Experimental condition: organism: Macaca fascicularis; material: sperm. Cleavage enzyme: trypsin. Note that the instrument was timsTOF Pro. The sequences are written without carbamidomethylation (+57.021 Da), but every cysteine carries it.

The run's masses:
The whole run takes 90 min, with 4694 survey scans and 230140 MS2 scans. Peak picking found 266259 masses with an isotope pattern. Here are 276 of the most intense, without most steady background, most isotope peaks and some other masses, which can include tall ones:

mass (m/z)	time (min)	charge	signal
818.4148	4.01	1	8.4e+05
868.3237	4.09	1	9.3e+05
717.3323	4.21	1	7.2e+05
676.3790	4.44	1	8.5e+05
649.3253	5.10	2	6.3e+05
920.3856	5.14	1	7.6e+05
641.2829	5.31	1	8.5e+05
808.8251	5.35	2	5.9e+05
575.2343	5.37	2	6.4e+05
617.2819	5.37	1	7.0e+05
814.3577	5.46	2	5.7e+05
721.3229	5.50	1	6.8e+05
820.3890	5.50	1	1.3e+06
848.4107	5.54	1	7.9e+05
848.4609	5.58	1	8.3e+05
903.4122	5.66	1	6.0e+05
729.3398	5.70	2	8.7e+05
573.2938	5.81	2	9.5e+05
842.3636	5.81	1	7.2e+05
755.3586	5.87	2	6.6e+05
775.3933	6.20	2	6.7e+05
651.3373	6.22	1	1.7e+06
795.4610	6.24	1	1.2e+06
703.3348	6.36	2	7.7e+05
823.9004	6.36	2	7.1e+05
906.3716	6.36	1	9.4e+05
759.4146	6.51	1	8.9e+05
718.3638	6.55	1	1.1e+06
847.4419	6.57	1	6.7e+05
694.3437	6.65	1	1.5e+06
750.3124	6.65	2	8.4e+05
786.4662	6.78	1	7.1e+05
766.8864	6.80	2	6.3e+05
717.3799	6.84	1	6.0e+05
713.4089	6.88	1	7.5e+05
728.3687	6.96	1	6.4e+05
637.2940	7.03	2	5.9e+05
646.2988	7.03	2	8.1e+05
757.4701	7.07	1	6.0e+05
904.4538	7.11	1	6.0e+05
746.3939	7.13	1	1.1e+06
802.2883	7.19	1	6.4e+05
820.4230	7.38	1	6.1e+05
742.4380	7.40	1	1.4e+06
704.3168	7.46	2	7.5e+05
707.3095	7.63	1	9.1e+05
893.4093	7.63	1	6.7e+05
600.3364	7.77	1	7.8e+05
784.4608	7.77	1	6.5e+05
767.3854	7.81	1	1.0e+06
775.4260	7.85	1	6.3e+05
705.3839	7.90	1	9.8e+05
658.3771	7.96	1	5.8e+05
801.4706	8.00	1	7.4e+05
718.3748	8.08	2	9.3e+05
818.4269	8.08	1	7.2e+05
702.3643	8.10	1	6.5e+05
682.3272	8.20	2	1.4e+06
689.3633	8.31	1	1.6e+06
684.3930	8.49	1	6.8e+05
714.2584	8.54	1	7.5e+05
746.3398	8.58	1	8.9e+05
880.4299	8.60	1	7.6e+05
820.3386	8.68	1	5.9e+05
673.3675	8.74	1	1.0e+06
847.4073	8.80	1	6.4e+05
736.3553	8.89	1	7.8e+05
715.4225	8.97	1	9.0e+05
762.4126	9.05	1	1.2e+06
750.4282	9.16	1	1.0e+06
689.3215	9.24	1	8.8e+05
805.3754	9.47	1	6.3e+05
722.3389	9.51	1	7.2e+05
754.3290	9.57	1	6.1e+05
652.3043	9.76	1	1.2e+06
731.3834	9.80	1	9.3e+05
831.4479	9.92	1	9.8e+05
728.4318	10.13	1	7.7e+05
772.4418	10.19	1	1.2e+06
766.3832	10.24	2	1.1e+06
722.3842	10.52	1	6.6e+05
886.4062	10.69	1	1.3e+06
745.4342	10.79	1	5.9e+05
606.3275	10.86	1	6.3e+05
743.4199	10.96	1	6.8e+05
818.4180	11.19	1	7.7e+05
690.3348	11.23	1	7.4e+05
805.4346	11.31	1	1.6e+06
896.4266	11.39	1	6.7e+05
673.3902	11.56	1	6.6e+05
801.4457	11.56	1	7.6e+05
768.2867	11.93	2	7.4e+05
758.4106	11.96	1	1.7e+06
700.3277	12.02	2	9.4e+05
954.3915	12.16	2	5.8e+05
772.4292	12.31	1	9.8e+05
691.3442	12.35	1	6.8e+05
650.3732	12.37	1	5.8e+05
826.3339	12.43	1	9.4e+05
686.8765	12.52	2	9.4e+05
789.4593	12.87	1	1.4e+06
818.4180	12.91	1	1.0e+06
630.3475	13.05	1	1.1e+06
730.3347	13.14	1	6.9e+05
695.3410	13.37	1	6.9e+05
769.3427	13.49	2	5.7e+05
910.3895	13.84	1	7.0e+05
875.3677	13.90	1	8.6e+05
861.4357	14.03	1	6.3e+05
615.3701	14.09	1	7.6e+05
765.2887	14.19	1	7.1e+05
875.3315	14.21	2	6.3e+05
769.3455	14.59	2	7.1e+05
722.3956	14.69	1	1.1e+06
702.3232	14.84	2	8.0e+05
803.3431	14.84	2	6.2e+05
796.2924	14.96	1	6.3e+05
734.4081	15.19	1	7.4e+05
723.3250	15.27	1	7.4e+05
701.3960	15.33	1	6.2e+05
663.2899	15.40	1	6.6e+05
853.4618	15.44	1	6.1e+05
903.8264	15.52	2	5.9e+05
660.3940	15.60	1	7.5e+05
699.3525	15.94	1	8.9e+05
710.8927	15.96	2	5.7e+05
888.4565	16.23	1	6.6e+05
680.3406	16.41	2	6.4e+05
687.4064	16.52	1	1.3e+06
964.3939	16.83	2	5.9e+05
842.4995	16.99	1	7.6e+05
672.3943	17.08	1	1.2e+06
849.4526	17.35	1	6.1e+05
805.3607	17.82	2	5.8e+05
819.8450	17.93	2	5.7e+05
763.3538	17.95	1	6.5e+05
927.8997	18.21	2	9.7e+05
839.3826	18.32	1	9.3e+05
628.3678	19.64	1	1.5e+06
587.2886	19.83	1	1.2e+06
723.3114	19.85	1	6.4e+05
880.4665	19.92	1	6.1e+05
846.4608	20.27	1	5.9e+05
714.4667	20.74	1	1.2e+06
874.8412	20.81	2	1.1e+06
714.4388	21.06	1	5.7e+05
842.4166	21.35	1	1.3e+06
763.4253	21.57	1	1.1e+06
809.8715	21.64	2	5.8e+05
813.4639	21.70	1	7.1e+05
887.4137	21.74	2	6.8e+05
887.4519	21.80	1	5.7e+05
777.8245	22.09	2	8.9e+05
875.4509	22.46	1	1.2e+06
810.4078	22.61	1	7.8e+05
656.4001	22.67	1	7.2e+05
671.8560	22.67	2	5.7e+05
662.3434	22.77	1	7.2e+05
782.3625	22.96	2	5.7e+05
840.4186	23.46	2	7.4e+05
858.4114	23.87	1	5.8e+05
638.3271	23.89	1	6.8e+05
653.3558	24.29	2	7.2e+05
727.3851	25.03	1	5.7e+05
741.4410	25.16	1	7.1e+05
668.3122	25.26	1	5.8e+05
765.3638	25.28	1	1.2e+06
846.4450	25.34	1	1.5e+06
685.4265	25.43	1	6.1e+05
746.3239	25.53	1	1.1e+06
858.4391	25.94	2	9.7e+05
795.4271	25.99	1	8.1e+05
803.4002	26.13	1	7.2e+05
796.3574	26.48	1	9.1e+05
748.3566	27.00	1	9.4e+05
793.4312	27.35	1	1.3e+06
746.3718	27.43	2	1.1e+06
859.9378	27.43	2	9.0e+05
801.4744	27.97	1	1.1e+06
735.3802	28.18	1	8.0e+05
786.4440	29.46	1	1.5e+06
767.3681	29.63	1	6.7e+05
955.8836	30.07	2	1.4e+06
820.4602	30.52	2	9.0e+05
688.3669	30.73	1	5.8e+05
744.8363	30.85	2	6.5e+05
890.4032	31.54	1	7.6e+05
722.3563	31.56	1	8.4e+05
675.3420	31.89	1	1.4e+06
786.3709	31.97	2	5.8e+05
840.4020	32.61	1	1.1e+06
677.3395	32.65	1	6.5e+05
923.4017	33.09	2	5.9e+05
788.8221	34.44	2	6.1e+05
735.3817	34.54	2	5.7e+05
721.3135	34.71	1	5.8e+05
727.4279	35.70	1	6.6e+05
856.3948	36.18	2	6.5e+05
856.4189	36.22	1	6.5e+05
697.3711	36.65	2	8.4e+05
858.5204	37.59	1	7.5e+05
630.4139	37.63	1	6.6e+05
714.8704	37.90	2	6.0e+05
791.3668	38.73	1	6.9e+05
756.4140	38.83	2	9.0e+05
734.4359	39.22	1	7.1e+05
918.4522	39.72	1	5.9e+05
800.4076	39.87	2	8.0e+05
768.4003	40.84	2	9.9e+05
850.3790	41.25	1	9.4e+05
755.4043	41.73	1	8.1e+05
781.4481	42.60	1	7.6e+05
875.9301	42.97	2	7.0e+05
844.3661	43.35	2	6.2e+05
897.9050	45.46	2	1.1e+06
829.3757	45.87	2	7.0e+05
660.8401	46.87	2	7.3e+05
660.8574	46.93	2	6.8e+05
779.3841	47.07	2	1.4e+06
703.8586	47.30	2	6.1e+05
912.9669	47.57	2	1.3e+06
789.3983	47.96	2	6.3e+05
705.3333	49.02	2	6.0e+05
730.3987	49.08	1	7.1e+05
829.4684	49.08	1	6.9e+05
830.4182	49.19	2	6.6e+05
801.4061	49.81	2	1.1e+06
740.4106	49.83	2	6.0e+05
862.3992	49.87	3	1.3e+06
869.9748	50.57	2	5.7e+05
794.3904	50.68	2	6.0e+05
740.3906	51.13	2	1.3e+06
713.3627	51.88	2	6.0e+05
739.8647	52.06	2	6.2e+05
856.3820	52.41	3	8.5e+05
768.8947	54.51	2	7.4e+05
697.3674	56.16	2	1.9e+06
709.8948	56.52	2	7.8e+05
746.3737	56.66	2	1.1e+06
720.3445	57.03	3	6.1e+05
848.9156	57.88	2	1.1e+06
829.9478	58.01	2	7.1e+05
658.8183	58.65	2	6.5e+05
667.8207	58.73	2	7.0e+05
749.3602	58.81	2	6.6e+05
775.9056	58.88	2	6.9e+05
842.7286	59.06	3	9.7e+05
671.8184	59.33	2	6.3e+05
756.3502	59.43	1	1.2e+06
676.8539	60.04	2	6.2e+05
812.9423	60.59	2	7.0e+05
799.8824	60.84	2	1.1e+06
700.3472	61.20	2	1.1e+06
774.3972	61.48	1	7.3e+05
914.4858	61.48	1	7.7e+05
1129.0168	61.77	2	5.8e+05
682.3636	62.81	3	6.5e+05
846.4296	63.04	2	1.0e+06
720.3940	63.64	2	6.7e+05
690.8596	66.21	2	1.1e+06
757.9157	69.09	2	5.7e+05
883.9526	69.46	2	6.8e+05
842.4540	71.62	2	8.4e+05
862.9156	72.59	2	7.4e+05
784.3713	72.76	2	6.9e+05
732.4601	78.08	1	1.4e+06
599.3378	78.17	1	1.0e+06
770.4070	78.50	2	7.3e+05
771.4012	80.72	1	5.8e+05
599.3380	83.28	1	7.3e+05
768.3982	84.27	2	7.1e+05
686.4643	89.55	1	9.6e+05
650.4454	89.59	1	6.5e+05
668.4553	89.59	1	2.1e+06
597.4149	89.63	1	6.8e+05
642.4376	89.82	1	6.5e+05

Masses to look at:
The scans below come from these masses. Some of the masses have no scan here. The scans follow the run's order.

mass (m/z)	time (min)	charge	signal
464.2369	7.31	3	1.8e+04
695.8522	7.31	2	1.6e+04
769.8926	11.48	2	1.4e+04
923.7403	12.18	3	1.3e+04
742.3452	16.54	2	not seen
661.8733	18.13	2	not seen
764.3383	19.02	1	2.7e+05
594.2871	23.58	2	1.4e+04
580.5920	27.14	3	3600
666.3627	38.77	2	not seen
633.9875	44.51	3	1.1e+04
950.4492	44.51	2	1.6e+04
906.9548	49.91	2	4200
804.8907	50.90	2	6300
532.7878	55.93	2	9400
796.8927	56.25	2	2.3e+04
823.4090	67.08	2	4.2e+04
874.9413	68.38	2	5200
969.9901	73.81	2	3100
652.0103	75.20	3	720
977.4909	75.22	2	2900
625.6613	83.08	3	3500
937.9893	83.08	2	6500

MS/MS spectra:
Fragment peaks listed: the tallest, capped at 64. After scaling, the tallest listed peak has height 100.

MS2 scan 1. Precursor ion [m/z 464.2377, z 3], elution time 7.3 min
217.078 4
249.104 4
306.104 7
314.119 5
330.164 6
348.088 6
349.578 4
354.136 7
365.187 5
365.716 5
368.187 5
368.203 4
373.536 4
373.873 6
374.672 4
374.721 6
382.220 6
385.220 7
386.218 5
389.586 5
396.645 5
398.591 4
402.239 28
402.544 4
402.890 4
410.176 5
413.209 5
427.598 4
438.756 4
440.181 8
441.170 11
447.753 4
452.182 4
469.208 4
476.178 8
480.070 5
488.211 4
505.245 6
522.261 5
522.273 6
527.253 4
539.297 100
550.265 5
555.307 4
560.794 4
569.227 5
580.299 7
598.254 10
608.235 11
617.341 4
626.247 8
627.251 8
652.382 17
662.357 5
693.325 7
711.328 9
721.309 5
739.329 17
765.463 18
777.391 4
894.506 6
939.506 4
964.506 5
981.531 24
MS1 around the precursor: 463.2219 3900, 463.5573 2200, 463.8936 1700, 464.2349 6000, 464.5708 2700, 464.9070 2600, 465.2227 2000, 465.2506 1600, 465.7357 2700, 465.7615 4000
What each peak is: 402.239 (y3); 539.297 (y4); 652.382 (y5); 354.136 (b3); 739.329 (b7); 385.220 (y3-NH3); 522.273 (y4-NH3); 721.309 (b7-H2O); 550.265 (b10-H2O++); 711.328 (a7); 365.187 (int HQV)
Sequence: HTDKADALHQVR, probability 0.60

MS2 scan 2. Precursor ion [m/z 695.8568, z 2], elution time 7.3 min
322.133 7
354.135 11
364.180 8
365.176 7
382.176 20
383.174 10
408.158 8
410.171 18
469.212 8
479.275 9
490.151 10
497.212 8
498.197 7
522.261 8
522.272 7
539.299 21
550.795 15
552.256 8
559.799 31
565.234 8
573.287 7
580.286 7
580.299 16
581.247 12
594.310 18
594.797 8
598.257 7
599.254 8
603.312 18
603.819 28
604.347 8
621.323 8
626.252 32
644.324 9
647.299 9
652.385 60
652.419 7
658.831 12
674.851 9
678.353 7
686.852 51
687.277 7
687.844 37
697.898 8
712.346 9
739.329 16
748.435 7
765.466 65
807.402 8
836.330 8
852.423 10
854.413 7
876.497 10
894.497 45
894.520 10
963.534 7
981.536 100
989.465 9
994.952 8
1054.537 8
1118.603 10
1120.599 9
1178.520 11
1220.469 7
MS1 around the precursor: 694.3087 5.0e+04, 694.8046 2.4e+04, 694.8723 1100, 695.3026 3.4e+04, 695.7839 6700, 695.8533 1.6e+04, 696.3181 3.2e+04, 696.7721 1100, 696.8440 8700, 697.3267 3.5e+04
What each peak is: 539.299 (y4); 652.385 (y5); 354.135 (b3); 739.329 (b7); 852.423 (b8); 989.465 (b9); 522.272 (y4-NH3); 686.852 (parent-H2O++)
Sequence: HTDKADALHQVR, probability 0.30

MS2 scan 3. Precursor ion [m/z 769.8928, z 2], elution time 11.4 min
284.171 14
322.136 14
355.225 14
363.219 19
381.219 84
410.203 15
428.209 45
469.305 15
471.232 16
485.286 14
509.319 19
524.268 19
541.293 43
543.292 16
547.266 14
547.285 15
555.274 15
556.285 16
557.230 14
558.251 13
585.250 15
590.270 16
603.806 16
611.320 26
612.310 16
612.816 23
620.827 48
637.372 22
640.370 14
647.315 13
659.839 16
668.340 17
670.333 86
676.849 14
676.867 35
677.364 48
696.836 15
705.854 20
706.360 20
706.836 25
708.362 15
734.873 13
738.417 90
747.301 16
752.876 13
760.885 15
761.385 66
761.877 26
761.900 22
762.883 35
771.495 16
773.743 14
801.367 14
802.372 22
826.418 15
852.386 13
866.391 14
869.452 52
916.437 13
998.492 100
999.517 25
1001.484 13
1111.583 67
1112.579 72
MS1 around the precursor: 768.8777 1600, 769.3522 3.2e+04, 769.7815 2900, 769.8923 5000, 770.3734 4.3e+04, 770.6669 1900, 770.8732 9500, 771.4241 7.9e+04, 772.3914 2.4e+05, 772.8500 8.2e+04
What each peak is: 284.171 (y2); 381.219 (y3); 509.319 (y4); 637.372 (y5); 738.417 (y6); 869.452 (y7); 998.492 (y8); 1111.583 (y9); 556.285 (y9++); 676.867 (y11++); 428.209 (b4); 541.293 (b5); 670.333 (b6); 801.367 (b7); 696.836 (b12++); 547.285 (y9-H2O++); 611.320 (y10-H2O++); 668.340 (y11-NH3++); 410.203 (b4-H2O); 524.268 (b5-NH3); 760.885 (parent-H2O++); 761.385 (parent-NH3++); 677.364 (y11++ iso1); 1112.579 (y9 iso1)
Sequence: ADLQLEMTQKPHK, probability 0.99

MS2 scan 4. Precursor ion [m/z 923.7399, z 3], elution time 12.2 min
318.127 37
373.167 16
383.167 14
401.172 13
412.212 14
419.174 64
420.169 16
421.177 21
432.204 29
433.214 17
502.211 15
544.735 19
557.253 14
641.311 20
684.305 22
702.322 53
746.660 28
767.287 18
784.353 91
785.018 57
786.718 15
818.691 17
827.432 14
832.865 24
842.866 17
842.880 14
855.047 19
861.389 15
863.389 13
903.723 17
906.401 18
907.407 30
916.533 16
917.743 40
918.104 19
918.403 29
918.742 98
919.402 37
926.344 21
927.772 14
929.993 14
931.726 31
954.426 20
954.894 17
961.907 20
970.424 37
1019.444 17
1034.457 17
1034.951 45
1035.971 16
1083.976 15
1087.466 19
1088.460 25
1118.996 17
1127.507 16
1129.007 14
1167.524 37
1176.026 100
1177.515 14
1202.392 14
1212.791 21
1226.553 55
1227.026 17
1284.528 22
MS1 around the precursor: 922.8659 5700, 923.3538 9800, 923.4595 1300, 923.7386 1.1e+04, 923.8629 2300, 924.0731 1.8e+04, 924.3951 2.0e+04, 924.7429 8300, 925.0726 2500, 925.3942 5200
What each peak is: 432.204 (y3); 861.389 (y7); 906.401 (y16++); 970.424 (y17++); 1034.457 (y18++); 1083.976 (y19++); 1127.507 (y20++); 1176.026 (y21++); 1226.553 (y22++); 318.127 (b3); 419.174 (b4); 702.322 (b7); 1087.466 (b10); 784.353 (y14-H2O++); 832.865 (y15-H2O++); 961.907 (y17-NH3++); 1118.996 (y20-NH3++); 401.172 (b4-H2O); 684.305 (b7-H2O); 1167.524 (b11-NH3); 917.743 (parent-H2O+++)
Sequence: STETPSVQQEPATHTAQDQATEPCR, probability 0.90

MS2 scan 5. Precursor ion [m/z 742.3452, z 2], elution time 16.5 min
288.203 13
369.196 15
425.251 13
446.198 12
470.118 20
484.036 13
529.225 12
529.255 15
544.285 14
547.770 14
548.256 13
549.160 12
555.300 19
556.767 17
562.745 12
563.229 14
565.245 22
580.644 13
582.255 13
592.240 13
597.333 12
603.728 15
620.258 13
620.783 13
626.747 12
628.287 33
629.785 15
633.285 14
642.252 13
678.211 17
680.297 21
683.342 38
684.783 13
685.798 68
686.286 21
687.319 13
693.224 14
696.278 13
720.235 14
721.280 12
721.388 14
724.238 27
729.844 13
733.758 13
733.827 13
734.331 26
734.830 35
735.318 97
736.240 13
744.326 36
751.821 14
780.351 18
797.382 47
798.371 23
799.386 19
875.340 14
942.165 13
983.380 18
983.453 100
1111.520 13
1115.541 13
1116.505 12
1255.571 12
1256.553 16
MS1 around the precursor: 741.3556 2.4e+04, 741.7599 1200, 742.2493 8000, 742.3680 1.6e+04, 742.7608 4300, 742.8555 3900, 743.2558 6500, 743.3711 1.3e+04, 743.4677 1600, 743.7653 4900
What each peak is: 288.203 (y2); 425.251 (y3); 683.342 (y5); 797.382 (y6); 983.453 (y7); 1111.520 (y8); 1255.571 (y10); 628.287 (y10++); 685.798 (y11++); 780.351 (y6-NH3); 733.827 (parent-NH3++)
Sequence: LDGSQWNEEHLR, probability 0.99

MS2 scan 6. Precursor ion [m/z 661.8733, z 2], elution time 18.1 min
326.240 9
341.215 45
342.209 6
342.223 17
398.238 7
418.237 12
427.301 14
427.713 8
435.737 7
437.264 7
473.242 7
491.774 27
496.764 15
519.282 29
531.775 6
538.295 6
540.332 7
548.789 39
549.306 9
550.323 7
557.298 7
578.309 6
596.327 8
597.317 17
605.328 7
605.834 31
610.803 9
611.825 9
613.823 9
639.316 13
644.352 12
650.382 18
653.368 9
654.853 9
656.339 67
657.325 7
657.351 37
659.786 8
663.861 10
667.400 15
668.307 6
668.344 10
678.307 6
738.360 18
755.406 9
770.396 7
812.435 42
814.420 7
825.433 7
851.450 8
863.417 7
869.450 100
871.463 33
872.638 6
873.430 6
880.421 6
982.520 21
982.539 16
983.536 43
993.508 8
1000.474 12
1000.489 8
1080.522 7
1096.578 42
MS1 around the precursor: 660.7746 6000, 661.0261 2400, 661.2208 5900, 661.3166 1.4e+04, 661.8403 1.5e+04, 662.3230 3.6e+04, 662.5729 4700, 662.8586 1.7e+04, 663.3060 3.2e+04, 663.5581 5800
What each peak is: 418.237 (y4); 519.282 (y5); 656.339 (y6); 755.406 (y7); 812.435 (y8); 869.450 (y9); 982.539 (y10); 491.774 (y10++); 1096.578 (y11); 548.789 (y11++); 605.328 (y12++); 341.215 (b3); 667.400 (b7); 639.316 (y6-NH3); 851.450 (y9-H2O); 596.327 (y12-H2O++); 437.264 (b4-NH3); 550.323 (b6-H2O); 650.382 (b7-NH3); 653.368 (parent-NH3++); 398.238 (int LNLG)
Sequence: ILNLGGVHTTAAR, probability 0.99

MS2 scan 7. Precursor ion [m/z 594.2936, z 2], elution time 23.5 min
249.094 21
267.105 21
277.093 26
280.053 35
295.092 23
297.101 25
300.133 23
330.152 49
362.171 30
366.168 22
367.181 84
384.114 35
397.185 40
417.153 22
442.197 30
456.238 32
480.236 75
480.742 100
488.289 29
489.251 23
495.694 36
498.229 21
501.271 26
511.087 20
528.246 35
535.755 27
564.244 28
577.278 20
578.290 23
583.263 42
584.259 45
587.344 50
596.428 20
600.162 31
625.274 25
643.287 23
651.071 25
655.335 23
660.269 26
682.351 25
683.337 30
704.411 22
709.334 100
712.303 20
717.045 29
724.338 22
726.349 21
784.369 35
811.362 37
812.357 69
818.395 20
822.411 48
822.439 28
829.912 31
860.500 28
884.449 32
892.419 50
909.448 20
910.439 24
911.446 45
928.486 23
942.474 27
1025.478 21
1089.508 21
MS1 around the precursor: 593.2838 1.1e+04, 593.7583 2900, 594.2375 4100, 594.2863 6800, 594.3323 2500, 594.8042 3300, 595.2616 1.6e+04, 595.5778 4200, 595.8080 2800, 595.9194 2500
What each peak is: 578.290 (y5); 709.334 (y6); 822.411 (y7); 480.236 (y8++); 366.168 (b3); 724.338 (b6); 811.362 (b7); 910.439 (b8); 535.755 (y9-H2O++); 397.185 (b7-H2O++); 892.419 (b8-H2O)
Sequence: VEHLMNSVMK, probability 0.99

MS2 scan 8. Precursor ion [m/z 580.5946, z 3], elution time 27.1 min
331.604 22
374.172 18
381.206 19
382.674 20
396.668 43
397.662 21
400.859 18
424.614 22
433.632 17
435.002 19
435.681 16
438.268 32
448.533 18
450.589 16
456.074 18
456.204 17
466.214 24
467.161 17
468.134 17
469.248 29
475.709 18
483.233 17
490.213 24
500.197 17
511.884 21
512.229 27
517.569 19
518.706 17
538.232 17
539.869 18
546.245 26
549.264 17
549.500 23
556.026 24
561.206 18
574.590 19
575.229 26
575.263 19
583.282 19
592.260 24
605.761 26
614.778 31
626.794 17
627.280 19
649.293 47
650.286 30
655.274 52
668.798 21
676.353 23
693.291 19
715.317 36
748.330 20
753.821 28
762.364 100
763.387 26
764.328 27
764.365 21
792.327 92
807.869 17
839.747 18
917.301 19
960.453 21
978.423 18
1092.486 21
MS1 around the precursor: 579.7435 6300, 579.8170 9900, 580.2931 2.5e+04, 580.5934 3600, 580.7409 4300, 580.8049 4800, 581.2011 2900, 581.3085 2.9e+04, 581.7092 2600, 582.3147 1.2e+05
What each peak is: 512.229 (y4); 649.293 (y5); 762.364 (y6); 655.274 (b6); 792.327 (b7); 396.668 (b7++); 978.423 (b8); 546.245 (b9++); 614.778 (b10++); 753.821 (b12++); 466.214 (y7-NH3++); 605.761 (b10-H2O++); 627.280 (a6); 574.590 (parent-H2O+++)
Sequence: GDRPDNHWLHYDSK, probability 0.85

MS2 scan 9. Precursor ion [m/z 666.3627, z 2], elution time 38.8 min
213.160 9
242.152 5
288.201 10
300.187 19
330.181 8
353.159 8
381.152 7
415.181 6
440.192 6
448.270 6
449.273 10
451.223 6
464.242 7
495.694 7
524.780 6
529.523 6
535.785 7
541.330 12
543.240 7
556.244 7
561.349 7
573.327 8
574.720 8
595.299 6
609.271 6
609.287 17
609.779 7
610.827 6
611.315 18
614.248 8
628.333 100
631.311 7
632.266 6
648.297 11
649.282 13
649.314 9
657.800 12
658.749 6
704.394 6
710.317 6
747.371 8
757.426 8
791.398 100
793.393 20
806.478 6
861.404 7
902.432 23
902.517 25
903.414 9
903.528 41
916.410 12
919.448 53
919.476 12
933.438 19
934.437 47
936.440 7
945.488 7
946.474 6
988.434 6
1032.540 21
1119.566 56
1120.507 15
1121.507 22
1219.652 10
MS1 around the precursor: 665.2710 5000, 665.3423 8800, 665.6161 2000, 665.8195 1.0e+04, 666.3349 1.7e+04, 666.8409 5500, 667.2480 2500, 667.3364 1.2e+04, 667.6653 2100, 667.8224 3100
What each peak is: 288.201 (y2); 628.333 (y5); 791.398 (y6); 919.476 (y7); 1032.540 (y8); 1119.566 (y9); 213.160 (b2); 300.187 (b3); 541.330 (b5); 704.394 (b6); 611.315 (y5-NH3); 902.432 (y7-NH3); 451.223 (y7-H2O++)
Sequence: IVSLQYPQDLR, probability 0.99

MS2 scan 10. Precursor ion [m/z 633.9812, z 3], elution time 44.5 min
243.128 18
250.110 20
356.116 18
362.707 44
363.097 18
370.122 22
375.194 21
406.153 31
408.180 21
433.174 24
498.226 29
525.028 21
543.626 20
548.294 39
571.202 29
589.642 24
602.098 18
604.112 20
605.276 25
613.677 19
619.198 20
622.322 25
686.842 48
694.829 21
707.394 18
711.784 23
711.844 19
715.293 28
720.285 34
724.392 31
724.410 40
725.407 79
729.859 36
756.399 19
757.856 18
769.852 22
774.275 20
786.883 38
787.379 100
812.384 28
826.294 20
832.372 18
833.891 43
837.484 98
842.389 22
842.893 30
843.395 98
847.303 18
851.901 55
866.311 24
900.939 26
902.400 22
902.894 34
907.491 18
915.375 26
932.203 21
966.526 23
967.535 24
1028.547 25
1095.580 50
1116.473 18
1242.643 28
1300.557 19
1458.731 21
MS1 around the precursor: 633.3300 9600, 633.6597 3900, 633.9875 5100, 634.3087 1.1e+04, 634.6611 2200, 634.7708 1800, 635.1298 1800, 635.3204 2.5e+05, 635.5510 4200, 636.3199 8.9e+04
What each peak is: 724.410 (y6); 362.707 (y6++); 837.484 (y7); 966.526 (y8); 1095.580 (y9); 548.294 (y9++); 1242.643 (y10); 1458.731 (y12); 729.859 (y12++); 786.883 (y13++); 900.939 (y15++); 707.394 (y6-NH3); 842.389 (y14-H2O++); 842.893 (y14-NH3++); 967.535 (y8 iso1)
Sequence: VVENSEFEEIHEVIAR, probability 0.99

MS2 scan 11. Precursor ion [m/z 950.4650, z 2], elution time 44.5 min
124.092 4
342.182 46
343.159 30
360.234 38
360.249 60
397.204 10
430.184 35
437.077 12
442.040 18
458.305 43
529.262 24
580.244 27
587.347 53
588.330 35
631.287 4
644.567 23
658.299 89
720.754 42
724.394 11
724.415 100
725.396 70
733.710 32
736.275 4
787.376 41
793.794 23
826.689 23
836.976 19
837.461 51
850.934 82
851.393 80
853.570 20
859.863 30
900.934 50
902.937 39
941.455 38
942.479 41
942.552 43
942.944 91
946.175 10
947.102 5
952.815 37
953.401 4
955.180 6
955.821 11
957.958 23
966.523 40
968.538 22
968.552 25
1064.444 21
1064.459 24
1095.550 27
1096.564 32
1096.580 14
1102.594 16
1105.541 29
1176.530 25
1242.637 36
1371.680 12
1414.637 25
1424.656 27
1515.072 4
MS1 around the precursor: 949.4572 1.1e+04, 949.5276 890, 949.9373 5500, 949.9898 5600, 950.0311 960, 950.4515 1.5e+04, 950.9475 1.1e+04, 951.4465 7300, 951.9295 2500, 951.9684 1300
Same neutral mass as scan 10, at another charge and at about the same time. The peaks in common include scan 10's y8, y10 and y15++.
What each peak is: 458.305 (y4); 587.347 (y5); 966.523 (y8); 1242.637 (y10); 1371.680 (y11); 851.393 (y14++); 900.934 (y15++); 529.262 (b5); 658.299 (b6); 1176.530 (b10); 941.455 (parent-H2O++); 343.159 (int VEN)
Sequence: VVENSEFEEIHEVIAR, probability 0.98

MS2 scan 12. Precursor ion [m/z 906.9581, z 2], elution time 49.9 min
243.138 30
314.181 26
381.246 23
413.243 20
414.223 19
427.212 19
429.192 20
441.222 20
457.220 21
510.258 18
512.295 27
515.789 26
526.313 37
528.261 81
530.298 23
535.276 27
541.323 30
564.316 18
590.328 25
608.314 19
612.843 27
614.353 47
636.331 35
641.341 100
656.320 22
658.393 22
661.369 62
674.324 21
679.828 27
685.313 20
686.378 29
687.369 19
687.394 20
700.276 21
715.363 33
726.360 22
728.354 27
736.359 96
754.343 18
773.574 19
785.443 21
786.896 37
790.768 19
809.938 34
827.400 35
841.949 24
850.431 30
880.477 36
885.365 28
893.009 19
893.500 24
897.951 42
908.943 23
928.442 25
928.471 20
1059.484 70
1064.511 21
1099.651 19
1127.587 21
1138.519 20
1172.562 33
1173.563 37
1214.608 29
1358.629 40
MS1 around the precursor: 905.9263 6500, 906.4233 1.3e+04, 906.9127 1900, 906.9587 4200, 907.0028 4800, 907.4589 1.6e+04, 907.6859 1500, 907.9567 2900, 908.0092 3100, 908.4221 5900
What each peak is: 726.360 (y6); 827.400 (y7); 928.471 (y8); 1059.484 (y9); 1172.562 (y10); 1358.629 (y12); 679.828 (y12++); 736.359 (y13++); 850.431 (y15++); 243.138 (b2); 641.341 (b6); 897.951 (parent-H2O++); 457.220 (int EVID); 1173.563 (y10 iso1)
Sequence: IEVIDAIMTTAQSHQR, probability 0.99

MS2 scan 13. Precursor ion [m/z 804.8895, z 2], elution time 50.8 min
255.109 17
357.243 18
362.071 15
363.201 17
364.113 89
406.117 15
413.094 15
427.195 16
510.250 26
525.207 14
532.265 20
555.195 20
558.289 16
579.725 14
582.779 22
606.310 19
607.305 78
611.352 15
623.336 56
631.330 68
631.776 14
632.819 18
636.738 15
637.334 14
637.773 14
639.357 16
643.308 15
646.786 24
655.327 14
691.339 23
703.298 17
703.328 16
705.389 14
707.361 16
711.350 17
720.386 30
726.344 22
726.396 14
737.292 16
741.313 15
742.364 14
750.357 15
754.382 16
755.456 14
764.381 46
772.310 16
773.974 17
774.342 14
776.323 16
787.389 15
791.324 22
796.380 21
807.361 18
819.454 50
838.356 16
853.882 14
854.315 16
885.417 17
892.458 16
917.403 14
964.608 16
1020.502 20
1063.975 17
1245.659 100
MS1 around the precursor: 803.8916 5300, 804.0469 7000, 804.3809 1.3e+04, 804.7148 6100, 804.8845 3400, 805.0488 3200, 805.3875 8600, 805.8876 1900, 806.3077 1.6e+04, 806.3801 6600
What each peak is: 607.305 (y5); 720.386 (y6); 819.454 (y7); 1245.659 (y11); 623.336 (y11++); 364.113 (b3); 772.310 (b7-H2O); 796.380 (parent-NH3++)
Sequence: M[+15.9949]SEPTEVVIMDITK, probability 0.90

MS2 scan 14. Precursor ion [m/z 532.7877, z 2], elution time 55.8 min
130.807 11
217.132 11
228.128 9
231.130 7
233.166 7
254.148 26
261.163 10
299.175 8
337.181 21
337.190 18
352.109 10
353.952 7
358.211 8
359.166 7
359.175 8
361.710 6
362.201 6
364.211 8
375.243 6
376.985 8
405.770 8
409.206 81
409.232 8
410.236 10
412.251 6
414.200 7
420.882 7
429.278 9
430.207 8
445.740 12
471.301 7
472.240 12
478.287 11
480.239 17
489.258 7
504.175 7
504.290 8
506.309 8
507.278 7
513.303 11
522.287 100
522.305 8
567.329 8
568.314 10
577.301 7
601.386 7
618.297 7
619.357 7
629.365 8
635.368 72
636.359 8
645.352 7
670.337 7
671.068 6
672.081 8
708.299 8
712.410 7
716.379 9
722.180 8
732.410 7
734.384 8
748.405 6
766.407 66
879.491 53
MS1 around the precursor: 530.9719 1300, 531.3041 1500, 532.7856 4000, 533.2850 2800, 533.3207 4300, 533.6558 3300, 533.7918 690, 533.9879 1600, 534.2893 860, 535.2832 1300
What each peak is: 409.206 (y3); 522.287 (y4); 635.368 (y5); 766.407 (y6); 879.491 (y7); 430.207 (b4); 748.405 (y6-H2O); 358.211 (int LMI)
Sequence: ANLMILFDK, probability 0.99

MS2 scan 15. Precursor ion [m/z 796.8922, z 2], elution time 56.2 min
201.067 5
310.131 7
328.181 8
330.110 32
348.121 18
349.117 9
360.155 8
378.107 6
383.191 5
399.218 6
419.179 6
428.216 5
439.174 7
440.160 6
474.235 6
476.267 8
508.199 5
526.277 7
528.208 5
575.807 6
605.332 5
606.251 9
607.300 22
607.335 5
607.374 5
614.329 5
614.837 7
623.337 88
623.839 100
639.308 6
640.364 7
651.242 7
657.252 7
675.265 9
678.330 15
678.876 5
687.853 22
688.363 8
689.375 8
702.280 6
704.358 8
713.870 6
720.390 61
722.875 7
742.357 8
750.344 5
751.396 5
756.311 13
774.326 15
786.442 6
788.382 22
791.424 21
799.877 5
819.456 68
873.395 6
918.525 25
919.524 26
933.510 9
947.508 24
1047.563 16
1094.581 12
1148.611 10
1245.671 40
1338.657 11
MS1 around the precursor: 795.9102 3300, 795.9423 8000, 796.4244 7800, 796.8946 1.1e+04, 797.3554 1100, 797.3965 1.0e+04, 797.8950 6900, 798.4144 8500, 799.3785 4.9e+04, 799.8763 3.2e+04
Relative to scan 13, the neutral mass is about 15.99 Da lighter. Shared peaks include that scan's y5, y6, y7, y11 and y11++. Shifted by that mass: that scan's b3 to 348.121.
What each peak is: 476.267 (y4); 607.300 (y5); 720.390 (y6); 819.456 (y7); 918.525 (y8); 1047.563 (y9); 1148.611 (y10); 1245.671 (y11); 623.337 (y11++); 687.853 (y12++); 348.121 (b3); 675.265 (b6); 774.326 (b7); 873.395 (b8); 614.329 (y11-H2O++); 201.067 (b2-H2O); 330.110 (b3-H2O); 528.208 (b5-H2O); 657.252 (b6-H2O); 756.311 (b7-H2O); 788.382 (parent-NH3++); 328.181 (int EVV); 360.155 (int IMD); 623.839 (y11++ iso1); 919.524 (y8 iso1)
Sequence: MSEPTEVVIMDITK, probability 0.99

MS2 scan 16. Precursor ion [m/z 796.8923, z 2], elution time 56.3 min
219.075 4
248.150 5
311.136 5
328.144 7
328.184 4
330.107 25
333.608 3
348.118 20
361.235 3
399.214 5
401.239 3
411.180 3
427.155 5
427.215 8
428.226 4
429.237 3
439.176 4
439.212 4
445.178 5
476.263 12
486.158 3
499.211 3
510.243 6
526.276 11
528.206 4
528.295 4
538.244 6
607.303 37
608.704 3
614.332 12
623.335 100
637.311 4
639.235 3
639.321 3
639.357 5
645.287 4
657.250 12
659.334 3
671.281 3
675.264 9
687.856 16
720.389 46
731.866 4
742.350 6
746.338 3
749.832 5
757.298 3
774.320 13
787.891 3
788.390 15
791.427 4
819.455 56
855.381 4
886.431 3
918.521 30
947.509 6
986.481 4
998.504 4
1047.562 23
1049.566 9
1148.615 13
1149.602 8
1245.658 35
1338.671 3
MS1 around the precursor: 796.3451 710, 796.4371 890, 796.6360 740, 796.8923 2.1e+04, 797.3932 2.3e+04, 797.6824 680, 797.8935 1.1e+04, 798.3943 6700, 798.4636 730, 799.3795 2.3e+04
The same precursor as scan 15 and at about the same time. Shared peaks include scan 15's y6, y7, y8, y9, y10, y11, y11++ and y12++.
What each peak is: 361.235 (y3); 476.263 (y4); 607.303 (y5); 720.389 (y6); 819.455 (y7); 918.521 (y8); 1047.562 (y9); 1148.615 (y10); 1245.658 (y11); 623.335 (y11++); 687.856 (y12++); 219.075 (b2); 348.118 (b3); 445.178 (b4); 675.264 (b6); 774.320 (b7); 986.481 (b9); 614.332 (y11-H2O++); 330.107 (b3-H2O); 427.155 (b4-H2O); 528.206 (b5-H2O); 657.250 (b6-H2O); 855.381 (b8-H2O); 787.891 (parent-H2O++); 788.390 (parent-NH3++); 328.184 (int EVV); 427.215 (int PTEV)
Sequence: MSEPTEVVIMDITK, probability 0.99

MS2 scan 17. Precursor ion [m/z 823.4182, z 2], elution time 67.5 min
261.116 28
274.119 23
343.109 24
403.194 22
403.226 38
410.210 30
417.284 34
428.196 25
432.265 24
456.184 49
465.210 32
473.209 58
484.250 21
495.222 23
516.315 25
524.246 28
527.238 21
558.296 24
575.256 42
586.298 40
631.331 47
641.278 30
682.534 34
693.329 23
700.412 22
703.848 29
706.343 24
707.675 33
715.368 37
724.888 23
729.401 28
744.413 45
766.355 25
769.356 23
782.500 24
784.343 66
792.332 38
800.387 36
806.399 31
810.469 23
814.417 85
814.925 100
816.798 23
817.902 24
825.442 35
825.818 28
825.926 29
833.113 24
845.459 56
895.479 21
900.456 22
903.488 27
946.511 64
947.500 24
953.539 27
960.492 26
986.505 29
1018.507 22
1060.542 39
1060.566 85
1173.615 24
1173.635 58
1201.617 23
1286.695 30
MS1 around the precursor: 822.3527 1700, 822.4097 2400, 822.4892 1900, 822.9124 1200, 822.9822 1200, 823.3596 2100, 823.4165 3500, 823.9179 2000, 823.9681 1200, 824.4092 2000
What each peak is: 403.226 (y3); 516.315 (y4); 631.331 (y5); 744.413 (y6); 845.459 (y7); 946.511 (y8); 1060.566 (y9); 1173.635 (y10); 1286.695 (y11); 473.209 (b4); 586.298 (b5); 715.368 (y12-NH3++); 343.109 (b3-NH3); 456.184 (b4-NH3); 784.343 (b7-NH3); 814.417 (parent-H2O++); 814.925 (parent-NH3++)
Sequence: QACILNTTLDLLDR, probability 0.99

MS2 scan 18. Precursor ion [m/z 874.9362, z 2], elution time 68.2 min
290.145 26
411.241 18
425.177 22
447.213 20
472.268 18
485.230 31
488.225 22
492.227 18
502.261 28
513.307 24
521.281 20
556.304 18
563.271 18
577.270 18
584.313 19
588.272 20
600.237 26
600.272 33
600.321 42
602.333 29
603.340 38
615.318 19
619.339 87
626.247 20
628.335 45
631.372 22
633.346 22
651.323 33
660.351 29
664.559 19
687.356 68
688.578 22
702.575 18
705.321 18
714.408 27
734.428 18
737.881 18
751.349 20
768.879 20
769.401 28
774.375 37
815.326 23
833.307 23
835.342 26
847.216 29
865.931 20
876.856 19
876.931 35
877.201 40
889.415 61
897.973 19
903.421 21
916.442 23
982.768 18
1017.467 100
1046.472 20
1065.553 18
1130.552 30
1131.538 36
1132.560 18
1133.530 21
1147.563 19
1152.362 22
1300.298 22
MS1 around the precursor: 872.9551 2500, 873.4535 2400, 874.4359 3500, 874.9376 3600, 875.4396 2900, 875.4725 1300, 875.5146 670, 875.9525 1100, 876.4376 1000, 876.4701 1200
What each peak is: 600.321 (y5); 687.356 (y6); 774.375 (y7); 889.415 (y8); 1017.467 (y9); 1130.552 (y10); 615.318 (y11++); 619.339 (b6); 502.261 (b5-H2O); 714.408 (b7-H2O); 1132.560 (b11-NH3); 865.931 (parent-H2O++)
Sequence: TLFSAVLQDSSPAAWR, probability 0.90

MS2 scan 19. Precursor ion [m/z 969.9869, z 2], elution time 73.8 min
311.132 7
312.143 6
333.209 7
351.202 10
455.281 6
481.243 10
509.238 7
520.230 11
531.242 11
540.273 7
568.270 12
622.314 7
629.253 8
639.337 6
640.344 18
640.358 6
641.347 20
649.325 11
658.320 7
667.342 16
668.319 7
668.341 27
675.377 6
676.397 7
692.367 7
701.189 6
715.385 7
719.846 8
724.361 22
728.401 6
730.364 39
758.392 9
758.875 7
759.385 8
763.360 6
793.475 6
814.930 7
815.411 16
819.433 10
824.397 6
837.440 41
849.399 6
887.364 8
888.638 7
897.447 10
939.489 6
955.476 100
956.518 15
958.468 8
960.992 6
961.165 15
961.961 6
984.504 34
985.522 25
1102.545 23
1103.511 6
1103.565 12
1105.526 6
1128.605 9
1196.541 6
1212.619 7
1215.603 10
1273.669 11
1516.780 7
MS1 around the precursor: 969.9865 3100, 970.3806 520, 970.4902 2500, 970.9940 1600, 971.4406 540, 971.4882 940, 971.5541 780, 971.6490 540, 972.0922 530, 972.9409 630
What each peak is: 520.230 (y4); 730.364 (y6); 955.476 (y8); 1102.545 (y9); 758.392 (y14++); 814.930 (y15++); 311.132 (b2); 568.270 (b5); 667.342 (b6); 724.361 (b7); 837.440 (b8); 984.504 (b9); 649.325 (b6-H2O); 819.433 (b8-H2O); 1516.780 (b14-H2O); 540.273 (a5); 956.518 (a9); 960.992 (parent-H2O++)
Sequence: FYLSGVGLFPQPLDTER, probability 0.99

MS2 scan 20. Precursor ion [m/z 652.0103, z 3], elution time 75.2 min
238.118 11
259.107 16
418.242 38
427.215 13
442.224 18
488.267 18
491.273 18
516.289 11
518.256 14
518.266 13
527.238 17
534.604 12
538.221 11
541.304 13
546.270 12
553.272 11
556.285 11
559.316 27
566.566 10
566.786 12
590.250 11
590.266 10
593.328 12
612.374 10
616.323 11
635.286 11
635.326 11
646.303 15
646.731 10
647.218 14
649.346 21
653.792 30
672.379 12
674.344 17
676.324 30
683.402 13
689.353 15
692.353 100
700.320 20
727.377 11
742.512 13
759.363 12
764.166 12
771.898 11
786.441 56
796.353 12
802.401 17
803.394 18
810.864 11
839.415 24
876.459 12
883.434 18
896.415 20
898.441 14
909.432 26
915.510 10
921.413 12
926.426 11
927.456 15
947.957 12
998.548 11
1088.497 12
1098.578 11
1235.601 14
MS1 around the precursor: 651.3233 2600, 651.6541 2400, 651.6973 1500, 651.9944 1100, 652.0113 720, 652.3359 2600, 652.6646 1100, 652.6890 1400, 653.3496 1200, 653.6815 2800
What each peak is: 635.326 (y5); 692.353 (y6); 839.415 (y7); 559.316 (b6); 786.441 (b8); 674.344 (y6-H2O); 909.432 (y8-NH3); 689.353 (y12-H2O++); 541.304 (b6-H2O); 1098.578 (b11-NH3)
Sequence: LGFAGLVQEISFGTTK[+43.0058]DK, probability 0.20; LGFAGLVQEISFGTTKDK[+43.0058], probability 0.20

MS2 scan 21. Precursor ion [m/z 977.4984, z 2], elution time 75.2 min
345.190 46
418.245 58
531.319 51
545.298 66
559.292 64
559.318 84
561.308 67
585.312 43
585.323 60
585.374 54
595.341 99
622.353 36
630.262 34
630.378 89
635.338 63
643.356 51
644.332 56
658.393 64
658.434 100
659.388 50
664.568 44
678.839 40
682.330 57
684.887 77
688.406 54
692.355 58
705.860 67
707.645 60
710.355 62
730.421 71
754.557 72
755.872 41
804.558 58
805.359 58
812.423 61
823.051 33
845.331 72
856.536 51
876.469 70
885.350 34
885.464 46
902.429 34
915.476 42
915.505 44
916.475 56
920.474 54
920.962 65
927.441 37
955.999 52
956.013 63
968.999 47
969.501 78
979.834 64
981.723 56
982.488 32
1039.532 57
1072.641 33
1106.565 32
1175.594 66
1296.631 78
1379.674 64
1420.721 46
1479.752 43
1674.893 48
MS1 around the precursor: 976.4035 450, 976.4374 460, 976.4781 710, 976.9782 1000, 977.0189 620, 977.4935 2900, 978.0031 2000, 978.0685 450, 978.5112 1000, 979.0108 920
What each peak is: 635.338 (y5); 692.355 (y6); 1039.532 (y9); 1296.631 (y11); 920.962 (y17++); 559.318 (b6); 658.393 (b7); 915.505 (b9); 1420.721 (b14); 968.999 (parent-NH3++); 969.501 (parent-NH3++ iso1)
Sequence: LGFAGLVQEISFGTTKDK[+43.0058], probability 0.30; LGFAGLVQEISFGTTK[+43.0058]DK, probability 0.10

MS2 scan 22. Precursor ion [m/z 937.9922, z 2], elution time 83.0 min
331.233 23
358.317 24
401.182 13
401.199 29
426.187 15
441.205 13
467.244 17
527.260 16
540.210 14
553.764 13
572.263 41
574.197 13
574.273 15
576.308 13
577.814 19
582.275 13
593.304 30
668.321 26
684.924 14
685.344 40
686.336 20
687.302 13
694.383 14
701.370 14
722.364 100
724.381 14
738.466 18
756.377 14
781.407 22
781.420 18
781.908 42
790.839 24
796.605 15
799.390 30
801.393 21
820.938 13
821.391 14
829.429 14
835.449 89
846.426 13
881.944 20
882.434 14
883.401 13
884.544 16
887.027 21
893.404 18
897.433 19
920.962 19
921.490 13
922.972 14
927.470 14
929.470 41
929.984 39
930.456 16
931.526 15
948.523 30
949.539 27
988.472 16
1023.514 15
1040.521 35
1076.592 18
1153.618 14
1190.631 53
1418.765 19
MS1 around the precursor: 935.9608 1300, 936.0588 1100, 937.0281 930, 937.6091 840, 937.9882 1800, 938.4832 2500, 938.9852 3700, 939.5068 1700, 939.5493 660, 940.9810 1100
What each peak is: 331.233 (y3); 722.364 (y6); 835.449 (y7); 948.523 (y8); 1076.592 (y9); 1190.631 (y10); 781.420 (y14++); 401.199 (b4); 572.263 (b6); 685.344 (b7); 799.390 (b8); 1040.521 (b10); 1153.618 (b11); 668.321 (b7-NH3); 1023.514 (b10-NH3); 929.470 (parent-NH3++)
Sequence: LAESGNLNQLIEDFLAK, probability 0.99

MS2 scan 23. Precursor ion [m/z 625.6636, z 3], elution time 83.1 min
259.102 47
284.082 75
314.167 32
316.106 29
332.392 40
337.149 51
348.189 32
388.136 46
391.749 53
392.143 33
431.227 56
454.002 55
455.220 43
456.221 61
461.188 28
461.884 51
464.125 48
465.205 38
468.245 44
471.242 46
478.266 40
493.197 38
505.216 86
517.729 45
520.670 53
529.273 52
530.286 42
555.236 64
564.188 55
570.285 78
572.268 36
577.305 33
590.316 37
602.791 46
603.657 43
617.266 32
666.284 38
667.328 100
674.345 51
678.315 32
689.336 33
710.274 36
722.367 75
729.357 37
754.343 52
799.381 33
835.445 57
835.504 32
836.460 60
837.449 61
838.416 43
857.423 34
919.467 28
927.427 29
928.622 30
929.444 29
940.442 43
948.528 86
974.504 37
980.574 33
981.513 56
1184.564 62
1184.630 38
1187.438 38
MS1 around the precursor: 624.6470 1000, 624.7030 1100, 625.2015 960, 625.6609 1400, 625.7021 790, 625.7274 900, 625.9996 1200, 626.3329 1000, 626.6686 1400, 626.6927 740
The same neutral mass as scan 22, at another charge and at about the same time. The peaks in common include that scan's b6, b8, y6, y7 and y8.
What each peak is: 722.367 (y6); 835.445 (y7); 948.528 (y8); 314.167 (b3); 572.268 (b6); 799.381 (b8); 927.427 (b9); 530.286 (y9-NH3++); 555.236 (b6-NH3); 667.328 (b7-H2O)
Sequence: LAESGNLNQLIEDFLAK, probability 0.90

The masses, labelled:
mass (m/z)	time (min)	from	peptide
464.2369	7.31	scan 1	HTDKADALHQVR (uncertain)
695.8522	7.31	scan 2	HTDKADALHQVR (only a guess)
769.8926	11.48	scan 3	ADLQLEMTQKPHK
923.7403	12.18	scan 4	STETPSVQQEPATHTAQDQATEPCR
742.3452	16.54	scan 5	LDGSQWNEEHLR
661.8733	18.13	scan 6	ILNLGGVHTTAAR
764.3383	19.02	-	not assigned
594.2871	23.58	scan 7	VEHLMNSVMK
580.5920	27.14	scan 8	GDRPDNHWLHYDSK
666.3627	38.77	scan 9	IVSLQYPQDLR
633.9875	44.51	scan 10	VVENSEFEEIHEVIAR
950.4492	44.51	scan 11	VVENSEFEEIHEVIAR
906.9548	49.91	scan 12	IEVIDAIMTTAQSHQR
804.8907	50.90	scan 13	M[+15.9949]SEPTEVVIMDITK
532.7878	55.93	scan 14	ANLMILFDK
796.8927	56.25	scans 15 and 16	MSEPTEVVIMDITK
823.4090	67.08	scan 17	QACILNTTLDLLDR
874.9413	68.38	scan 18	TLFSAVLQDSSPAAWR
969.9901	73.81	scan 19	FYLSGVGLFPQPLDTER
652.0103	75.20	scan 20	LGFAGLVQEISFGTTK[+43.0058]DK (only a guess)
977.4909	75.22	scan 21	LGFAGLVQEISFGTTKDK[+43.0058] (only a guess)
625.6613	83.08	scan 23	LAESGNLNQLIEDFLAK
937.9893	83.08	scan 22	LAESGNLNQLIEDFLAK